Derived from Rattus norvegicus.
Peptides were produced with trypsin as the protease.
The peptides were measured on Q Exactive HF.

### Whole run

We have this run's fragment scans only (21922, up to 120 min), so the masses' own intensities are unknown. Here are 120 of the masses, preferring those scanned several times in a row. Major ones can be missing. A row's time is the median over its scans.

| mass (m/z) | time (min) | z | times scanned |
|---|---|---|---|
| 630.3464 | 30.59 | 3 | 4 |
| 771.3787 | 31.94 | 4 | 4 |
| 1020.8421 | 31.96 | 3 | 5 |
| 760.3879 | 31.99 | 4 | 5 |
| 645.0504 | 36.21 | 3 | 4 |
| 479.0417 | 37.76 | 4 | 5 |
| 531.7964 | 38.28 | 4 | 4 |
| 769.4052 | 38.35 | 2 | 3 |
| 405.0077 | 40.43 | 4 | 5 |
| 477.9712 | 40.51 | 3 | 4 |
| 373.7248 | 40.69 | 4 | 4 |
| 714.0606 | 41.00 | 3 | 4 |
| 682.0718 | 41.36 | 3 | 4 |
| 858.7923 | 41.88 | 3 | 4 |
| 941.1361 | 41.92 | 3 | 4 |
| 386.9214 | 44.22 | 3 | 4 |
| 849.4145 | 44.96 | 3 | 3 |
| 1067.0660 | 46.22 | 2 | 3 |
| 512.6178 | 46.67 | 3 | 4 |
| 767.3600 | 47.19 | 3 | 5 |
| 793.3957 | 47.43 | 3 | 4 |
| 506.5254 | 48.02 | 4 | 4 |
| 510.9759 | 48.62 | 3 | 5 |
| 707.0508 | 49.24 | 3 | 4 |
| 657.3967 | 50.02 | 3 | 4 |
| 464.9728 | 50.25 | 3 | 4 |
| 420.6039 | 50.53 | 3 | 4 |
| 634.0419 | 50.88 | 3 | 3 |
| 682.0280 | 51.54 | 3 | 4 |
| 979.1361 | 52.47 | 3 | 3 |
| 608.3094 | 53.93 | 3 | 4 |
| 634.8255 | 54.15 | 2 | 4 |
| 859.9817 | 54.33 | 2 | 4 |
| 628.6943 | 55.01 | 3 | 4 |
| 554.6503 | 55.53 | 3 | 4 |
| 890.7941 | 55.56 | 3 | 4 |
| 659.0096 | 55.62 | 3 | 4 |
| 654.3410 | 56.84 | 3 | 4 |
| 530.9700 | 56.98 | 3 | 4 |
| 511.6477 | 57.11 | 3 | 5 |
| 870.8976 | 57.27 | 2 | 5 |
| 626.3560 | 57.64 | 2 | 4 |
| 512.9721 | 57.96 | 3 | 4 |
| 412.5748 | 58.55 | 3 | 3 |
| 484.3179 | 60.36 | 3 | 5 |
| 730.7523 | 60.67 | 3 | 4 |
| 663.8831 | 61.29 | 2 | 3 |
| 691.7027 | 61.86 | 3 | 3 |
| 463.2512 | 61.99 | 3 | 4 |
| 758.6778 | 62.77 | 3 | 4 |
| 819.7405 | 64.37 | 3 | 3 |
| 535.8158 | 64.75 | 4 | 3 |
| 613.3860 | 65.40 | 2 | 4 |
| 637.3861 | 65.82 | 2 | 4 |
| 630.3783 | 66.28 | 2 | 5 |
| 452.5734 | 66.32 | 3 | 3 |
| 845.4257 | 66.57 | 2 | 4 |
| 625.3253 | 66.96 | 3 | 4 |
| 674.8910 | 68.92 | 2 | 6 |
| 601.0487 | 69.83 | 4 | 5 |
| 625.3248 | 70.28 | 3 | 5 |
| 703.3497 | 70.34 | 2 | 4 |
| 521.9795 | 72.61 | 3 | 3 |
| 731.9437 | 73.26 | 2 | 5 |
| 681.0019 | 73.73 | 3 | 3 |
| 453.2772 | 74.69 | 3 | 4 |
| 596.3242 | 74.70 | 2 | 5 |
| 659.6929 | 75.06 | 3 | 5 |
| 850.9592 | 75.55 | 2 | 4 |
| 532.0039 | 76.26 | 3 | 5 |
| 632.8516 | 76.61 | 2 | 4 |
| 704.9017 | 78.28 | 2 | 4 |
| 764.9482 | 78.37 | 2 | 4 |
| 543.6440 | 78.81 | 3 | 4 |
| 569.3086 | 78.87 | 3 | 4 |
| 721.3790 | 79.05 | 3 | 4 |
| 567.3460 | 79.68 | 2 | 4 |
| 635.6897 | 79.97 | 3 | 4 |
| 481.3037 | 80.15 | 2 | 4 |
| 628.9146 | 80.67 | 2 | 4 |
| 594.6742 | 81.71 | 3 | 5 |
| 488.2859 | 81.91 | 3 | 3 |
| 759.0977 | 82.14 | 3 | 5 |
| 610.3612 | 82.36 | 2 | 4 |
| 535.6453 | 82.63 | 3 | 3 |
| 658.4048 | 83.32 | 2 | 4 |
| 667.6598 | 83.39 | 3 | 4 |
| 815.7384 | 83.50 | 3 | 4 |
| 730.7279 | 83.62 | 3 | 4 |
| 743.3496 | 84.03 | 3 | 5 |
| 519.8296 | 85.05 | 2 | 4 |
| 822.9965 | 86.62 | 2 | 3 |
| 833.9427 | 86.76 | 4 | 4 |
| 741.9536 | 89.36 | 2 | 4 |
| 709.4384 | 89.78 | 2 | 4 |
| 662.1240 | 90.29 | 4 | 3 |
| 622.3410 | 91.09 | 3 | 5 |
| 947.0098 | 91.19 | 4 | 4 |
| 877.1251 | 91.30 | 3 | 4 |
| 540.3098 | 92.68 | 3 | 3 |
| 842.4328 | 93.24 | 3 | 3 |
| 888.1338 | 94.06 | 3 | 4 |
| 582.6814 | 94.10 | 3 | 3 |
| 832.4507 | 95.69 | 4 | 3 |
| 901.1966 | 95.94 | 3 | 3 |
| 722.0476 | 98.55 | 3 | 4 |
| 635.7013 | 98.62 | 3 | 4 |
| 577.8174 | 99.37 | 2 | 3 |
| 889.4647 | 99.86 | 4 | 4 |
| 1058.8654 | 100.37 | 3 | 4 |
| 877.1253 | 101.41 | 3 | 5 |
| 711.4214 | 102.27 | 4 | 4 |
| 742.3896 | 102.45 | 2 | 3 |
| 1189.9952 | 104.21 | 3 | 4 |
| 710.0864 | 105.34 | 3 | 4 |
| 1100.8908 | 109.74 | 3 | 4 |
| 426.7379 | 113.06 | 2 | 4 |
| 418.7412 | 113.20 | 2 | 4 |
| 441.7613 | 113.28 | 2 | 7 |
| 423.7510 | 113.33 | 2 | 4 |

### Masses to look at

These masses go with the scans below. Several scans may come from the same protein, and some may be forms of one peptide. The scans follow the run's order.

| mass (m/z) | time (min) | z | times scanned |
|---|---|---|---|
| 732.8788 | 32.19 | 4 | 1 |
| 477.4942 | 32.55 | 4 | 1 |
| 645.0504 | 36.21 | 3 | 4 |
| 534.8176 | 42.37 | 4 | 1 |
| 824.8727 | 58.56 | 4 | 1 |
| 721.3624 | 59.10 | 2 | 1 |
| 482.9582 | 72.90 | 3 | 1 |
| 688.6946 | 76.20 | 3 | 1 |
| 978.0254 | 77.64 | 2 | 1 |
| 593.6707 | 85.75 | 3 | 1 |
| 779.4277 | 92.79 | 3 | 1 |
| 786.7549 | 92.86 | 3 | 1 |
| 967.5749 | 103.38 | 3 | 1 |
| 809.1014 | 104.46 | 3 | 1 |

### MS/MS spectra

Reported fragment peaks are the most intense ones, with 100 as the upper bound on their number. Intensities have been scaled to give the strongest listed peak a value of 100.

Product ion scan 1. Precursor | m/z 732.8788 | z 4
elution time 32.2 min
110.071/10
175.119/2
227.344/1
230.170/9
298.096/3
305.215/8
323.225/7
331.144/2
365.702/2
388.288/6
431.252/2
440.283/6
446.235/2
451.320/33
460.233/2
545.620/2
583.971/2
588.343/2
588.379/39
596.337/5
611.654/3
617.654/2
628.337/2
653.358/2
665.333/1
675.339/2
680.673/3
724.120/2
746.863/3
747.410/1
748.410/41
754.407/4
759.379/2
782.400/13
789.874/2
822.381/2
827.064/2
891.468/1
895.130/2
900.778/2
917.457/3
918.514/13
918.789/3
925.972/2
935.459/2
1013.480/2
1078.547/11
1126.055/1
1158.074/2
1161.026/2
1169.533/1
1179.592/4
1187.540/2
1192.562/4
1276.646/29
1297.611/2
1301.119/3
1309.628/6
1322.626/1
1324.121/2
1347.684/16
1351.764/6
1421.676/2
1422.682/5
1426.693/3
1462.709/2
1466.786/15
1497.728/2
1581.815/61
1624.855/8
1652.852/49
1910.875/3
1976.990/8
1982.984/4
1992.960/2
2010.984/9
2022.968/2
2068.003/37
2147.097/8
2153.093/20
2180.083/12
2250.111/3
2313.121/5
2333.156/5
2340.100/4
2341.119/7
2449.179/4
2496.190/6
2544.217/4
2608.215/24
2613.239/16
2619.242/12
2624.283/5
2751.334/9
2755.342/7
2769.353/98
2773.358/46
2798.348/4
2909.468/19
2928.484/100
Potential peptides:
1. [TMTpro]-YQGEHK[TMTpro]DDAPTC[Carbamidomethyl]GIC[Carbamidomethyl]HK[TMTpro]: 0.99
Ions assigned: H immonium (110.07), internal C[Carbamidomethyl]H (298.10), cleaved tag (305.22), internal C[Carbamidomethyl]GI (331.14), y4++ (431.25), a1 (440.28), y1 (451.32), b5++ (460.23), b10+++ (583.97), y2 (588.38), b2 (596.34), b11+++ (617.65), b3 (653.36), y9-H2O++ (665.33), y3 (748.41), a4 (754.41), y14+++ (759.38), b4 (782.40), y5 (918.51), b11++ (925.97), y6 (1078.55), y15-H2O++ (1158.07), y7 (1179.59), y8 (1276.65), y9 (1347.68), b6 (1351.76), y10 (1462.71), b7 (1466.79), b8 (1581.82), a9 (1624.86), b9 (1652.85), a12 (1982.98), b12-H2O (1992.96), b12 (2010.98), b13 (2068.00), y13 (2147.10), a15 (2313.12), y15 (2333.16), b15 (2341.12), parent (2928.48)

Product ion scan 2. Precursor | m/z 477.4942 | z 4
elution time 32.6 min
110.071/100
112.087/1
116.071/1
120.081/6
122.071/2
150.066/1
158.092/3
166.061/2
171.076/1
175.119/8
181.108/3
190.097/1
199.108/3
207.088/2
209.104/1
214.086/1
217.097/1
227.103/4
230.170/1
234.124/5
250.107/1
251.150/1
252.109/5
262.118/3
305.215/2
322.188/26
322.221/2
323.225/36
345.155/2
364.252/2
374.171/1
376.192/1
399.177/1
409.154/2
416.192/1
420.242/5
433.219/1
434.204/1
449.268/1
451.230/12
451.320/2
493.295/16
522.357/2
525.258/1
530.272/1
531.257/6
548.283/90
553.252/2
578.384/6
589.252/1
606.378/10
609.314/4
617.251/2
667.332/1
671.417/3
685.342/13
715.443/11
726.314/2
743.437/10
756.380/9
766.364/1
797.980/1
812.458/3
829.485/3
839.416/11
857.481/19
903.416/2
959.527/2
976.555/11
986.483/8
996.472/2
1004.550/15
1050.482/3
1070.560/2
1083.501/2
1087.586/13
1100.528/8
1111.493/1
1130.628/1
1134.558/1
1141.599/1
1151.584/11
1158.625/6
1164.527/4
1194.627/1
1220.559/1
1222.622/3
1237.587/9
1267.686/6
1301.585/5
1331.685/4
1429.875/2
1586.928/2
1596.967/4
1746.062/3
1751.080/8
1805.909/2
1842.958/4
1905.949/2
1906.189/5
Potential peptides:
1. [TMTpro]-TSIHNFM[Oxidation]AHPEFR: 0.99
Ions assigned: H immonium (110.07), R-NH3 immonium (112.09), F immonium (120.08), y1-NH3 (158.09), y1 (175.12), internal AH-CO (181.11), internal PE-CO (199.11), internal AH (209.10), internal PE (227.10), internal NF-CO (234.12), internal IH (251.15), internal HN (252.11), internal NF (262.12), cleaved tag (305.22), y2 (322.19), internal PEF (374.17), internal HNF (399.18), internal NFM[Oxidation] (409.15), b5-H2O++ (420.24), y3-H2O (433.22), y3-NH3 (434.20), y3 (451.23), b2 (493.30), y4-H2O (530.27), y4-NH3 (531.26), y4 (548.28), a3 (578.38), b3 (606.38), y5-H2O (667.33), y5 (685.34), a4 (715.44), b4 (743.44), y6 (756.38), a5 (829.49), y7-CH4SO (839.42), b5 (857.48), y7 (903.42), a6 (976.56), y8-CH4SO (986.48), b6 (1004.55), y8 (1050.48), b7-CH4SO (1087.59), y9-CH4SO (1100.53), b7-NH3 (1134.56), b7 (1151.58), b8-CH4SO (1158.63), y9 (1164.53), a8 (1194.63), b8 (1222.62), y10-CH4SO (1237.59), y10 (1301.59)

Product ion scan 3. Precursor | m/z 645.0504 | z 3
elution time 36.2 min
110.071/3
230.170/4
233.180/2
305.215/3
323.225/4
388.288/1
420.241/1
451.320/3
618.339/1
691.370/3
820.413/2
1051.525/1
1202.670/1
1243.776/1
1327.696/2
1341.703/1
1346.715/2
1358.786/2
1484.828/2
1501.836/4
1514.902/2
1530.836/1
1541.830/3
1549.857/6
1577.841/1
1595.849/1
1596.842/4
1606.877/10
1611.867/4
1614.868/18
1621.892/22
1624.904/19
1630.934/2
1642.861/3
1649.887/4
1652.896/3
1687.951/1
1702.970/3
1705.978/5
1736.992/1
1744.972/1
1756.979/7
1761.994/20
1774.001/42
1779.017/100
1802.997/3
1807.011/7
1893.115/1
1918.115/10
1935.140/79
Potential peptides:
1. [TMTpro]-DRDEMVK[TMTpro]K[TMTpro]: 0.90
Ions assigned: cleaved tag (305.22), b1 (420.24), y1 (451.32), b3 (691.37), b4 (820.41)

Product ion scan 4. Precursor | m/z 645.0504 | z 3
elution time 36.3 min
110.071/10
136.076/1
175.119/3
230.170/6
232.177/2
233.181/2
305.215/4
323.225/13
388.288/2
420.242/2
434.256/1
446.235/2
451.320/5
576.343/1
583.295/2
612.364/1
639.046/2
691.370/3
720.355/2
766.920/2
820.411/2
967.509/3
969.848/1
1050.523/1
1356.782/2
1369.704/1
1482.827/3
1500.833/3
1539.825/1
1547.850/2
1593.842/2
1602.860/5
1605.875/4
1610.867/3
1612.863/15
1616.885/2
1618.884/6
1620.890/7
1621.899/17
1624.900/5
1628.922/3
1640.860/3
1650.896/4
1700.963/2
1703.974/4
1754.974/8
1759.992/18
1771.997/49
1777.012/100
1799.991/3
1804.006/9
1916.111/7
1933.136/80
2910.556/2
The same precursor as scan 3 and at about the same time. Shared peaks include that scan's b1, b3, b4 and y1.
Potential peptides:
1. [TMTpro]-DRDEMVK[TMTpro]K[TMTpro]: 0.90
Ions assigned: cleaved tag (305.22), b1 (420.24), y1 (451.32), b2 (576.34), parent-H2O+++ (639.05), b3 (691.37), b4 (820.41), b6 (1050.52), b7 (1482.83), parent (1933.14)

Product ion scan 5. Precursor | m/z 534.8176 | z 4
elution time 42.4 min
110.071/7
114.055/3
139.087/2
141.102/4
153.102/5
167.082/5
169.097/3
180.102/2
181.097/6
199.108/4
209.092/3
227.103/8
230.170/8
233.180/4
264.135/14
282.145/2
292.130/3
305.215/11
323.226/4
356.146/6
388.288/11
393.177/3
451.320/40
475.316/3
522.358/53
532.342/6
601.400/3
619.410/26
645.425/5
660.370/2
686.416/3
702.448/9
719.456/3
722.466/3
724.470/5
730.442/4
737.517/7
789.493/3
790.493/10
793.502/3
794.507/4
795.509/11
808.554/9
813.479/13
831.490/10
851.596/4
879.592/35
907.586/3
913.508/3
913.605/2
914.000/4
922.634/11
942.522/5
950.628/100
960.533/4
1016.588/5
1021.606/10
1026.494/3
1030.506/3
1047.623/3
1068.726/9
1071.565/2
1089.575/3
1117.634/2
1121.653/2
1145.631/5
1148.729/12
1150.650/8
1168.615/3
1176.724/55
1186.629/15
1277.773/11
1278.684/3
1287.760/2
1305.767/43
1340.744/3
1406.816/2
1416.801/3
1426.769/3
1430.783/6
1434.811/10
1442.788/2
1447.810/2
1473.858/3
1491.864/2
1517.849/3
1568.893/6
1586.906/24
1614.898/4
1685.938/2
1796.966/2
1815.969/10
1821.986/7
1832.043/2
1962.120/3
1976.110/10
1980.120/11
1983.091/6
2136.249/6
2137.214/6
Potential peptides: none found

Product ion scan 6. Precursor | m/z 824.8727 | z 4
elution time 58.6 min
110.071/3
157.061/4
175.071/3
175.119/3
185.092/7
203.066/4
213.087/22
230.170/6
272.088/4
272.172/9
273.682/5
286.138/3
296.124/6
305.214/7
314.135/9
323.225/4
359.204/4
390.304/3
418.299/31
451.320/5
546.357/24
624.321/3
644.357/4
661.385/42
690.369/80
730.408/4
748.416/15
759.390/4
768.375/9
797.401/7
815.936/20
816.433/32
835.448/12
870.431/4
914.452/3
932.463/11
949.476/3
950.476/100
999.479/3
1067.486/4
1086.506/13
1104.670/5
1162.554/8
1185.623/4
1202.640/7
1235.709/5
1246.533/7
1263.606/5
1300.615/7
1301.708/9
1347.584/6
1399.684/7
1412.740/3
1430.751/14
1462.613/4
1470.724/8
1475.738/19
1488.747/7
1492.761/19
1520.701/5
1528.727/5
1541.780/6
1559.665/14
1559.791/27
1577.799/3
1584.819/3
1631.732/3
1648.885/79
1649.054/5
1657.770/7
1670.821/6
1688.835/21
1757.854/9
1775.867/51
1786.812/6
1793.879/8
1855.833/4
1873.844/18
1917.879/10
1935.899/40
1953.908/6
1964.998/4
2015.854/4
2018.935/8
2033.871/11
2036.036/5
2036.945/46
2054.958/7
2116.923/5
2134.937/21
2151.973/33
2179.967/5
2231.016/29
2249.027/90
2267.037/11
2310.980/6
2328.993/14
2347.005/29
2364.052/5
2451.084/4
Potential peptides:
1. [TMTpro]-LQDSSDPDTC[Carbamidomethyl]SEEEVSSRLS[Phospho]PPHSPR: 0.90
2. [TMTpro]-LQDSSDPDTC[Carbamidomethyl]SEEEVS[Phospho]SRLSPPHSPR: 0.05
Positional isomers that this scan does not fully resolve.
Ions assigned for the first candidate: H immonium (110.07), internal SS-H2O (157.06), internal SS (175.07), y1 (175.12), internal SP (185.09), internal DS (203.07), internal DP (213.09), y2 (272.17), internal PDT-H2O (296.12), cleaved tag (305.21), internal PDT (314.14), y3 (359.20), a1 (390.30), b1 (418.30), b2 (546.36), b3-NH3 (644.36), b3 (661.39), y6 (690.37), b4-H2O (730.41), b4 (748.42), y7-H3PO4 (759.39), b5 (835.45), b6-H2O (932.46), b6 (950.48), b8 (1162.55), y11-H3PO4 (1202.64), b9 (1263.61), y11 (1300.62), y12-H3PO4 (1301.71), y12 (1399.68), y13-H3PO4 (1430.75), y13 (1528.73), y14-H3PO4 (1559.79), y14 (1657.77), y15-H3PO4 (1688.84), y16-H3PO4 (1775.87), y15 (1786.81), y16-H2O (1855.83), y16 (1873.84), y17-H3PO4 (1935.90), y17-H2O (2015.85), y17 (2033.87), y18-H3PO4 (2036.95), y18-H2O (2116.92), y18 (2134.94), y19-H3PO4 (2151.97), y20-H3PO4 (2249.03), y20-H2O (2328.99), y20 (2347.01), y21-H3PO4 (2364.05), y22-H3PO4 (2451.08)

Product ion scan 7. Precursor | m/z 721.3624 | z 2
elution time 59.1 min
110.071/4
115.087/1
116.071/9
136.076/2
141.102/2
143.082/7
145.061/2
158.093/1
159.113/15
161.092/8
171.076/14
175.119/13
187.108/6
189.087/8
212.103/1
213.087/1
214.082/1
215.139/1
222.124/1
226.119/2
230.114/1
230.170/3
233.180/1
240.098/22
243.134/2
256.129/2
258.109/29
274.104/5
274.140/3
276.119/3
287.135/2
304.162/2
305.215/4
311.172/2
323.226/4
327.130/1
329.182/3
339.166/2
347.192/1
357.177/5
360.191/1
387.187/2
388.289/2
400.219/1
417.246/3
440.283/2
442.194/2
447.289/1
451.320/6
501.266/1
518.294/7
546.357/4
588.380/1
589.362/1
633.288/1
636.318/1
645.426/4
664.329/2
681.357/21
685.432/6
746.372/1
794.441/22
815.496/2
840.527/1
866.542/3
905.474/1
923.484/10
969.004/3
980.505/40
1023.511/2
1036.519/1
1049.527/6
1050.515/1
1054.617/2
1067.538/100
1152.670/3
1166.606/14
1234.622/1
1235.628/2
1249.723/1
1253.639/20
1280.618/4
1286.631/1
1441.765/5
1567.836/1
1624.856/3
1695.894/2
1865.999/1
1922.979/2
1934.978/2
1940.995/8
Potential peptides:
1. STSVSGEIYTLER: 0.99
Ions assigned: Y immonium (136.08), internal SG (145.06), y1-NH3 (158.09), internal SV-CO (159.11), a2 (161.09), b2-H2O (171.08), y1 (175.12), internal SV (187.11), b2 (189.09), internal TL (215.14), internal EI (243.13), internal SVS-H2O (256.13), b3-H2O (258.11), internal SGE (274.10), internal SVS (274.14), b3 (276.12), y2-NH3 (287.14), y2 (304.16), b4-H2O (357.18), internal SGEI (387.19), y3-NH3 (400.22), y3 (417.25), y4-NH3 (501.27), y4 (518.29), y5-NH3 (664.33), y5 (681.36), y6 (794.44), y7-H2O (905.47), y7 (923.48), y8 (980.51), y9-H2O (1049.53), y9-NH3 (1050.52), y9 (1067.54), y10 (1166.61), y11-H2O (1235.63), y11 (1253.64)

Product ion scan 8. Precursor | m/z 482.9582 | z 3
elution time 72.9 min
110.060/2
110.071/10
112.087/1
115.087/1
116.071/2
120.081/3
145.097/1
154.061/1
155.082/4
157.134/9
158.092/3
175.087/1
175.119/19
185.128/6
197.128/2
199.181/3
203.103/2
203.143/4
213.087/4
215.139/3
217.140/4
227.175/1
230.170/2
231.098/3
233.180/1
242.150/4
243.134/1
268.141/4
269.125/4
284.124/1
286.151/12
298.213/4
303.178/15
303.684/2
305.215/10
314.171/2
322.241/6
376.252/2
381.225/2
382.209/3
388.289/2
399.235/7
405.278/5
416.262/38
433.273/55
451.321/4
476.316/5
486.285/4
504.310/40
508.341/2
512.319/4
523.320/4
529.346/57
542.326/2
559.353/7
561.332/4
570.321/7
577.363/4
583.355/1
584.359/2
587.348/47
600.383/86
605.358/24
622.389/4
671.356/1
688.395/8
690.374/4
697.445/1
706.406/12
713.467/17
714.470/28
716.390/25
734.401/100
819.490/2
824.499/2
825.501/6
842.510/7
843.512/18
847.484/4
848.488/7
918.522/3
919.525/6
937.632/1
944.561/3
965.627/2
Potential peptides:
1. [TMTpro]-QATELALLQR: 0.99
Ions assigned: R-NH3 immonium (112.09), internal LA-CO (157.13), y1-NH3 (158.09), y1 (175.12), internal LA (185.13), internal LL-CO (199.18), internal TE-CO (203.10), internal TE-H2O (213.09), internal EL-CO (215.14), internal LL (227.18), internal TE (231.10), internal LQ (242.15), internal EL (243.13), y2-NH3 (286.15), internal LAL (298.21), y2 (303.18), cleaved tag (305.22), internal ELA (314.17), y3-NH3 (399.24), a1 (405.28), y3 (416.26), b1 (433.27), a2 (476.32), b2 (504.31), y4-NH3 (512.32), y4 (529.35), a3 (577.36), y5-NH3 (583.36), b3-H2O (587.35), y5 (600.38), b3 (605.36), a4 (706.41), y6 (713.47), b4-H2O (716.39), b4 (734.40), a5 (819.49), y7-H2O (824.50), y7 (842.51), b5 (847.48), b6 (918.52)

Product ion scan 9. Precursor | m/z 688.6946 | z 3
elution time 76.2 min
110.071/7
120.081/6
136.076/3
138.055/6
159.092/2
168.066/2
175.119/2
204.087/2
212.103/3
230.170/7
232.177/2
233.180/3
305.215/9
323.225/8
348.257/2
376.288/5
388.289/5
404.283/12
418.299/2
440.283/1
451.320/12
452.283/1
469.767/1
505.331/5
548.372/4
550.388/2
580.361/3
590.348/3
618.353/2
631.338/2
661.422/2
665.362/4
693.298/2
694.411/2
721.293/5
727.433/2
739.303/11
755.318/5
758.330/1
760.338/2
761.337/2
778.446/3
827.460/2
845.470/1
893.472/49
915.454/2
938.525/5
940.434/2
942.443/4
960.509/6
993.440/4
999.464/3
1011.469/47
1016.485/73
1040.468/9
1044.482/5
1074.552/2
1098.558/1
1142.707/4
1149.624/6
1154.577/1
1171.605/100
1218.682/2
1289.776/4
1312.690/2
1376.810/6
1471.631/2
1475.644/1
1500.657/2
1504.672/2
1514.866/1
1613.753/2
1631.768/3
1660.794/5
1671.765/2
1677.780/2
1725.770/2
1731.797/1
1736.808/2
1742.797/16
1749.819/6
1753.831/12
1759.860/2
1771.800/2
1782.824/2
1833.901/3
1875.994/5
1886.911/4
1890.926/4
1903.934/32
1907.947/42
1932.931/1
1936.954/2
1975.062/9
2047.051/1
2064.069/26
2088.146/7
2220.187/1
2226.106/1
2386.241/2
Potential peptides:
1. [TMTpro]-VTC[Carbamidomethyl]IDPNPNFEK[TMTpro] with a sodium ion in place of a proton (+21.982 Da) (unlocalised): 0.40
Ions assigned: F immonium (120.08), cleaved tag (305.22), a1 (376.29), b1 (404.28), y1 (451.32), y5++ (469.77), b2 (505.33), y2 (580.36), b3 (665.36), y3 (727.43), b4 (778.45), b5 (915.45), y5 (938.53), y7 (1149.62), b11 (1613.75), y11 (1660.79), parent (2064.07)

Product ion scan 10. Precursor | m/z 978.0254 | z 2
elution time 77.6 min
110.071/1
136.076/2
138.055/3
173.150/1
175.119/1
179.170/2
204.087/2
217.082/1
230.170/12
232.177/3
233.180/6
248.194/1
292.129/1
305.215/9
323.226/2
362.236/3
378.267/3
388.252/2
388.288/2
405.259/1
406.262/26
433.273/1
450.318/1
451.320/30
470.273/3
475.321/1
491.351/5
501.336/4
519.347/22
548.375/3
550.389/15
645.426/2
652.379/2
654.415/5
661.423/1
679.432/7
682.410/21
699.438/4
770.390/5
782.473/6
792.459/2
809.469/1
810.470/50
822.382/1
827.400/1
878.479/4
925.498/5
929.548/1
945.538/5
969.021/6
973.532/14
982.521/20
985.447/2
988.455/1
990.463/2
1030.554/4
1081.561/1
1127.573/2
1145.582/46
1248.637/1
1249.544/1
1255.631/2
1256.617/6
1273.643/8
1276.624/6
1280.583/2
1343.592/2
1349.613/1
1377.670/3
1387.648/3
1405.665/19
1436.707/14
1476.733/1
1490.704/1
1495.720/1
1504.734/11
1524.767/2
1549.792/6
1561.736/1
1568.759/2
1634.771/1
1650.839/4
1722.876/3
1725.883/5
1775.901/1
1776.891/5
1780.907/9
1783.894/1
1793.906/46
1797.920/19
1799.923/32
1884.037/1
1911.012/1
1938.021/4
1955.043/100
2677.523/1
Potential peptides:
1. [TMTpro]-TIYQYGDMEVK[TMTpro]: 0.99
Ions assigned: Y immonium (136.08), internal YQ (292.13), cleaved tag (305.22), a1 (378.27), b1 (406.26), y1 (451.32), a2 (491.35), b2-H2O (501.34), b2 (519.35), y2 (550.39), a3 (654.42), y3-H2O (661.42), y3 (679.43), b3 (682.41), a4 (782.47), b4-H2O (792.46), b4 (810.47), y5 (925.50), a5 (945.54), parent-H2O++ (969.02), b5 (973.53), y6 (982.52), b6 (1030.55), b7-H2O (1127.57), b7 (1145.58), y8-H2O (1255.63), y8-NH3 (1256.62), y8 (1273.64), b8 (1276.62), a9 (1377.67), b9-H2O (1387.65), b9 (1405.67), y9 (1436.71), a10 (1476.73), b10 (1504.73), y10 (1549.79), parent (1955.04)

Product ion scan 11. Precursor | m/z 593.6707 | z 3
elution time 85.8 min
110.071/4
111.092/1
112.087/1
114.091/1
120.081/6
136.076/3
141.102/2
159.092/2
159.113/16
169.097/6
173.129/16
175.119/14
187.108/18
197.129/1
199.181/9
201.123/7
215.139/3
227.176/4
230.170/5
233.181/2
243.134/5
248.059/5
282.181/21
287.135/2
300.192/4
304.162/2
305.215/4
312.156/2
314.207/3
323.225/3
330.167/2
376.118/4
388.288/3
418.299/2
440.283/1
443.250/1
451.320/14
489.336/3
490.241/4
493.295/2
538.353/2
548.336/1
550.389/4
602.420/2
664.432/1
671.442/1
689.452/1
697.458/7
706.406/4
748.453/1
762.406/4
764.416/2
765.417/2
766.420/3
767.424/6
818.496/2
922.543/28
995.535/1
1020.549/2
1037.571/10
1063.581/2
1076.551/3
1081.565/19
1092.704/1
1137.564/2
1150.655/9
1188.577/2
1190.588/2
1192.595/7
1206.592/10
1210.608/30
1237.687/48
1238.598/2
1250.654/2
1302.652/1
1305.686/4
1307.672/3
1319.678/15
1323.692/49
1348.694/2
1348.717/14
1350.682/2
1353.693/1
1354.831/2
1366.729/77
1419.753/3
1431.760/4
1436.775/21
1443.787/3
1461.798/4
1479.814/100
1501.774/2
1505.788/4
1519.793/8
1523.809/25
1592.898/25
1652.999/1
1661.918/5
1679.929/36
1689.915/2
Potential peptides:
1. VSILESLDK[TMTpro]WER: 0.99
Ions assigned: R-NH3 immonium (112.09), W immonium (159.09), a2 (159.11), b2-H2O (169.10), internal SI-CO (173.13), y1 (175.12), b2 (187.11), internal IL-CO (199.18), internal SI (201.12), internal LE-CO (215.14), internal IL (227.18), internal LE (243.13), b3-H2O (282.18), y2-NH3 (287.14), b3 (300.19), y2 (304.16), cleaved tag (305.22), internal LES-H2O (312.16), internal SIL (314.21), internal LES (330.17), internal SILE (443.25), y3 (490.24), internal DK[TMTpro] (548.34), internal SLDK[TMTpro] (748.45), y4 (922.54), y5-NH3 (1020.55), y5 (1037.57), y6 (1150.66), y7 (1237.69), y8-H2O (1348.72), y8 (1366.73), y9-H2O (1461.80), y9 (1479.81), y10 (1592.90), y11-H2O (1661.92), y11 (1679.93)

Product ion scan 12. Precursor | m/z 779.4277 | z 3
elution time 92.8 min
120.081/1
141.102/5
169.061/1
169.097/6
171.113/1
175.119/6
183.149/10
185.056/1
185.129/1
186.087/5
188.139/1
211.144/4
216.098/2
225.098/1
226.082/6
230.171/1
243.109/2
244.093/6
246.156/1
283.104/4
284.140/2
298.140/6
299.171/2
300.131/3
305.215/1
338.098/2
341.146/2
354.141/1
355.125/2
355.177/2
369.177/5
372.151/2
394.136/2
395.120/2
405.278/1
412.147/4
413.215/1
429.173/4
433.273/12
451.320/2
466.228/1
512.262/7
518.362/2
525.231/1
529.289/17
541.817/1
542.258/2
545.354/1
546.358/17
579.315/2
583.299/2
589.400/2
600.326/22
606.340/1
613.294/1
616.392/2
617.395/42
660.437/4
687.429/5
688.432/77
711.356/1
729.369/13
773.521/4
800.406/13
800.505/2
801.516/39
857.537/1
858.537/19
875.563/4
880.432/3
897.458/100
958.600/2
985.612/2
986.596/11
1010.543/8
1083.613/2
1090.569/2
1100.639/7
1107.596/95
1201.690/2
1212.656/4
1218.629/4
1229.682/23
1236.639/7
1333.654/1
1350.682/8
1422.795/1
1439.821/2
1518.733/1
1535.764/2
Potential peptides:
1. [TMTpro]-QLAALGQNEPLPAEAPWAR: 0.99
Ions assigned: internal PA-CO (141.10), internal PA (169.10), internal LG (171.11), y1 (175.12), internal PL-CO (183.15), internal LA (185.13), internal GQ (186.09), internal PL (211.14), internal NE-CO (216.10), internal NE-H2O (226.08), internal QN (243.11), internal NE (244.09), y2 (246.16), internal PW (284.14), internal PAE (298.14), internal LGQ (299.17), internal GQN (300.13), cleaved tag (305.22), internal NEP (341.15), internal QNE-H2O (354.14), internal APW (355.18), internal PAEA (369.18), internal QNE (372.15), a1 (405.28), internal LGQN (413.22), internal GQNE (429.17), b1 (433.27), internal PAEAP (466.23), y4-NH3 (512.26), a2 (518.36), y4 (529.29), b2 (546.36), internal PLPAEA (579.32), y5-NH3 (583.30), a3 (589.40), y5 (600.33), b3 (617.40), a4 (660.44), b4 (688.43), y6-H2O (711.36), y6 (729.37), a5 (773.52), y7 (800.41), b5 (801.52), b6 (858.54), y8-NH3 (880.43), y8 (897.46), a7 (958.60), b7 (986.60), y9 (1010.54), b8-NH3 (1083.61), y10-NH3 (1090.57), b8 (1100.64), y10 (1107.60), a9 (1201.69), b9-NH3 (1212.66), y11-H2O (1218.63), b9 (1229.68), y11 (1236.64), y12-NH3 (1333.65), y12 (1350.68), b11-NH3 (1422.80), b11 (1439.82), y14-NH3 (1518.73), y14 (1535.76)

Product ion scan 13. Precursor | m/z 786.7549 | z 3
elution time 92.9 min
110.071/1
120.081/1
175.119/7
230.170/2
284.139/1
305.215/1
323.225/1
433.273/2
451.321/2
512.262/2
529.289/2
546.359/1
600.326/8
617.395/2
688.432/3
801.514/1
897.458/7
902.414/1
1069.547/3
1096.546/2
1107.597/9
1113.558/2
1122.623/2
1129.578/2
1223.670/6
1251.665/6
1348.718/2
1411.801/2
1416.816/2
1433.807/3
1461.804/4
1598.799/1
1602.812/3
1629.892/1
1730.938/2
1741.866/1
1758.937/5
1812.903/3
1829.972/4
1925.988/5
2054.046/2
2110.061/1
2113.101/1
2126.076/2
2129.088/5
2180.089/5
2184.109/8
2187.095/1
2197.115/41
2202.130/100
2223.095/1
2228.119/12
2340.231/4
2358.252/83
Compared with scan 12, this peptide measures about 21.98 Da heavier. The peaks in common include scan 12's b3, b4, b5, y1, y4, y5, y8 and y10. Moved by the same mass: that scan's b9 to 1251.67, b11 to 1461.80.
Potential peptides:
1. [TMTpro]-QLAALGQNEPLPAEAPWAR and a sodium ion in place of a proton (+21.982 Da), position not fixed by the fragments: 0.90
Ions assigned: y1 (175.12), cleaved tag (305.22), b1 (433.27), y4-NH3 (512.26), y4 (529.29), b2 (546.36), y5 (600.33), b3 (617.40), b4 (688.43), b5 (801.51), y8 (897.46), y10 (1107.60), a9 (1223.67), b9 (1251.67), b10 (1348.72), a11 (1433.81), b11 (1461.80), b13 (1629.89), a14 (1730.94), y16 (1741.87), b14 (1758.94), y17 (1812.90), b15 (1829.97), y18 (1925.99), b17 (2113.10), parent (2358.25)

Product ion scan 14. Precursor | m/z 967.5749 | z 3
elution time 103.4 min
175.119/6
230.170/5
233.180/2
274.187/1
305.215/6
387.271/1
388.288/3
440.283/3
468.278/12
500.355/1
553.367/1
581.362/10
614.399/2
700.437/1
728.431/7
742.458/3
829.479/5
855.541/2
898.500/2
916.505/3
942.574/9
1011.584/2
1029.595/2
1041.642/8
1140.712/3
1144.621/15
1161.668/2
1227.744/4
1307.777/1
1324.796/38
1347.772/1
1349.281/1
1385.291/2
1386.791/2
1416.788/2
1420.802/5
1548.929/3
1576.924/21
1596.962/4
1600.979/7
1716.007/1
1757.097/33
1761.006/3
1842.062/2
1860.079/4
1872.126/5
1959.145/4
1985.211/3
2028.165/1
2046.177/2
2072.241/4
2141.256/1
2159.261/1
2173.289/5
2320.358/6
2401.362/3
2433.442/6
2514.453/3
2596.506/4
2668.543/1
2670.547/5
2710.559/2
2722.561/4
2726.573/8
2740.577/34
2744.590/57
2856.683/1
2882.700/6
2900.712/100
Potential peptides:
1. [TMTpro]-YIFTSLDK[TMTpro]PSVVSLQNLIVR: 0.99
Ions assigned: y1 (175.12), y2 (274.19), cleaved tag (305.22), y3 (387.27), a1 (440.28), b1 (468.28), y4 (500.36), a2 (553.37), b2 (581.36), y5 (614.40), a3 (700.44), b3 (728.43), y6 (742.46), b4 (829.48), y7 (855.54), b5-H2O (898.50), b5 (916.51), y8 (942.57), b6-H2O (1011.58), b6 (1029.60), y9 (1041.64), y10 (1140.71), b7 (1144.62), y11 (1227.74), y12-NH3 (1307.78), y12 (1324.80), a8 (1548.93), b8 (1576.92), y13 (1757.10), b10 (1761.01), b11-H2O (1842.06), b11 (1860.08), y14 (1872.13), b12 (1959.15), y15 (1985.21), b13-H2O (2028.17), b13 (2046.18), y16 (2072.24), b14-H2O (2141.26), b14 (2159.26), y17 (2173.29), y18 (2320.36), b16 (2401.36), y19 (2433.44), b17 (2514.45), parent (2900.71)

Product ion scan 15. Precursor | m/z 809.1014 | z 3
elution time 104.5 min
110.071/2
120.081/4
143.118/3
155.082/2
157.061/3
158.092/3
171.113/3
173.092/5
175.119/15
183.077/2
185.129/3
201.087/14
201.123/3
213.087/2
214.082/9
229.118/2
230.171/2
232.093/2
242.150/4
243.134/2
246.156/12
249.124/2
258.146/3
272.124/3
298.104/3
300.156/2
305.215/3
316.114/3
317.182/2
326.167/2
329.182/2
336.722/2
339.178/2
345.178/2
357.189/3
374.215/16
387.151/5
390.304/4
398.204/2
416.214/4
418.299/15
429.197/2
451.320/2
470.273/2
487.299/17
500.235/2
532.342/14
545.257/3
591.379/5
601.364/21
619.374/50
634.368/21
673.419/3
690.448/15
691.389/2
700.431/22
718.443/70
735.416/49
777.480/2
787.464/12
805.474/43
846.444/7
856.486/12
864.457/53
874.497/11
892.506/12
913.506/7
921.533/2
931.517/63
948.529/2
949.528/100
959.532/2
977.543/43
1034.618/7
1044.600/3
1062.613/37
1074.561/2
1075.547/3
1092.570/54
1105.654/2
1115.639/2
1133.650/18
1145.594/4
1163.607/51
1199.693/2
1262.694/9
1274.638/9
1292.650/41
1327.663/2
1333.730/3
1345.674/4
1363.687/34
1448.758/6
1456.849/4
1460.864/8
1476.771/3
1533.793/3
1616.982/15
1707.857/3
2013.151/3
Potential peptides:
1. [TMTpro]-INSVSSGLAEADLETFLQAR: 0.99
Ions assigned: F immonium (120.08), internal GL-CO (143.12), y1-NH3 (158.09), internal GL (171.11), internal AE-CO (173.09), y1 (175.12), internal AE-H2O (183.08), internal LA (185.13), internal AE (201.09), internal DL-CO (201.12), internal SSG-H2O (214.08), internal DL (229.12), internal SSG (232.09), internal LQ (242.15), internal LE (243.13), y2 (246.16), internal TF (249.12), internal SGL (258.15), internal AEA (272.12), internal EAD-H2O (298.10), internal ADL (300.16), cleaved tag (305.22), internal EAD (316.11), internal SGLA (329.18), internal SSGL (345.18), y3-NH3 (357.19), y3 (374.22), internal AEAD (387.15), a1 (390.30), b1 (418.30), internal EADL (429.20), y4-NH3 (470.27), y4 (487.30), b2 (532.34), a3 (591.38), b3-H2O (601.36), b3 (619.37), y5 (634.37), a4 (690.45), b4-H2O (700.43), b4 (718.44), y6 (735.42), a5 (777.48), b5-H2O (787.46), b5 (805.47), y7-H2O (846.44), y7 (864.46), b6-H2O (874.50), b6 (892.51), a7 (921.53), b7-H2O (931.52), b7 (949.53), y8-H2O (959.53), y8 (977.54), a8 (1034.62), b8-H2O (1044.60), b8 (1062.61), y9-H2O (1074.56), y9-NH3 (1075.55), y9 (1092.57), a9 (1105.65), b9-H2O (1115.64), b9 (1133.65), y10-H2O (1145.59), y10 (1163.61), b10 (1262.69), y11-H2O (1274.64), y11 (1292.65), b11 (1333.73), y12-H2O (1345.67), y12 (1363.69), b12 (1448.76), y13 (1476.77), y14 (1533.79), y16 (1707.86)

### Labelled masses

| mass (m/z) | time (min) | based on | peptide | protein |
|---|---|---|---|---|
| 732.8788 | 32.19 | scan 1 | [TMTpro]-YQGEHK[TMTpro]DDAPTC[Carbamidomethyl]GIC[Carbamidomethyl]HK[TMTpro] | Rims1 |
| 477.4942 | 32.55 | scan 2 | [TMTpro]-TSIHNFM[Oxidation]AHPEFR | Atp2b2 |
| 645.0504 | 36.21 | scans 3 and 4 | [TMTpro]-DRDEMVK[TMTpro]K[TMTpro] | Atp2b2 |
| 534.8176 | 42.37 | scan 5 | unknown | - |
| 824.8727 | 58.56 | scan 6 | [TMTpro]-LQDSSDPDTC[Carbamidomethyl]SEEEVSSRLS[Phospho]PPHSPR (site uncertain) | Arhgef2 |
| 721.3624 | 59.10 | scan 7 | STSVSGEIYTLER | Rims1 |
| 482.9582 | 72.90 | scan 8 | [TMTpro]-QATELALLQR | Arhgef2 |
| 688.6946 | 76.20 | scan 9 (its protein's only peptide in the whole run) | [TMTpro]-VTC[Carbamidomethyl]IDPNPNFEK[TMTpro] + a sodium ion in place of a proton (+21.982 Da) (site open) (only a guess) | Tmt1a, if the peptide is right (rests on one peptide) |
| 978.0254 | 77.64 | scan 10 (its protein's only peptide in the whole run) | [TMTpro]-TIYQYGDMEVK[TMTpro] | Stmn3 (rests on one peptide) |
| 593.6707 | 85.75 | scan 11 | VSILESLDK[TMTpro]WER | Prkar1a |
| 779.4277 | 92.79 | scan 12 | [TMTpro]-QLAALGQNEPLPAEAPWAR | Arhgef2 |
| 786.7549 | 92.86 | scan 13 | [TMTpro]-QLAALGQNEPLPAEAPWAR plus a sodium ion in place of a proton (+21.982 Da), site not determined | Arhgef2 |
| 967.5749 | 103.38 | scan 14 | [TMTpro]-YIFTSLDK[TMTpro]PSVVSLQNLIVR | Arhgef2 |
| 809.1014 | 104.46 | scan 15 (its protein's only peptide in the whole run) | [TMTpro]-INSVSSGLAEADLETFLQAR | Clybl (rests on one peptide) |

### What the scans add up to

- Scans 1 and 7: 2 peptides of Regulating synaptic membrane exocytosis protein 1 (Rims1, Q9JIR4). These scans cover residues 128-144 and 1321-1333 of its 1615 residues.
- Scans 2, 3 and 4: 2 peptides of Plasma membrane calcium-transporting ATPase 2 (Atp2b2, P11506). These scans cover residues 652-659 and 1162-1174 of its 1243 residues.
- Scans 6, 8, 12, 13 and 14: 4 peptides of Rho guanine nucleotide exchange factor 2 (Arhgef2, Q5FVC2). These scans cover residues 511-530, 799-808, 858-876 and 936-961 of its 985 residues.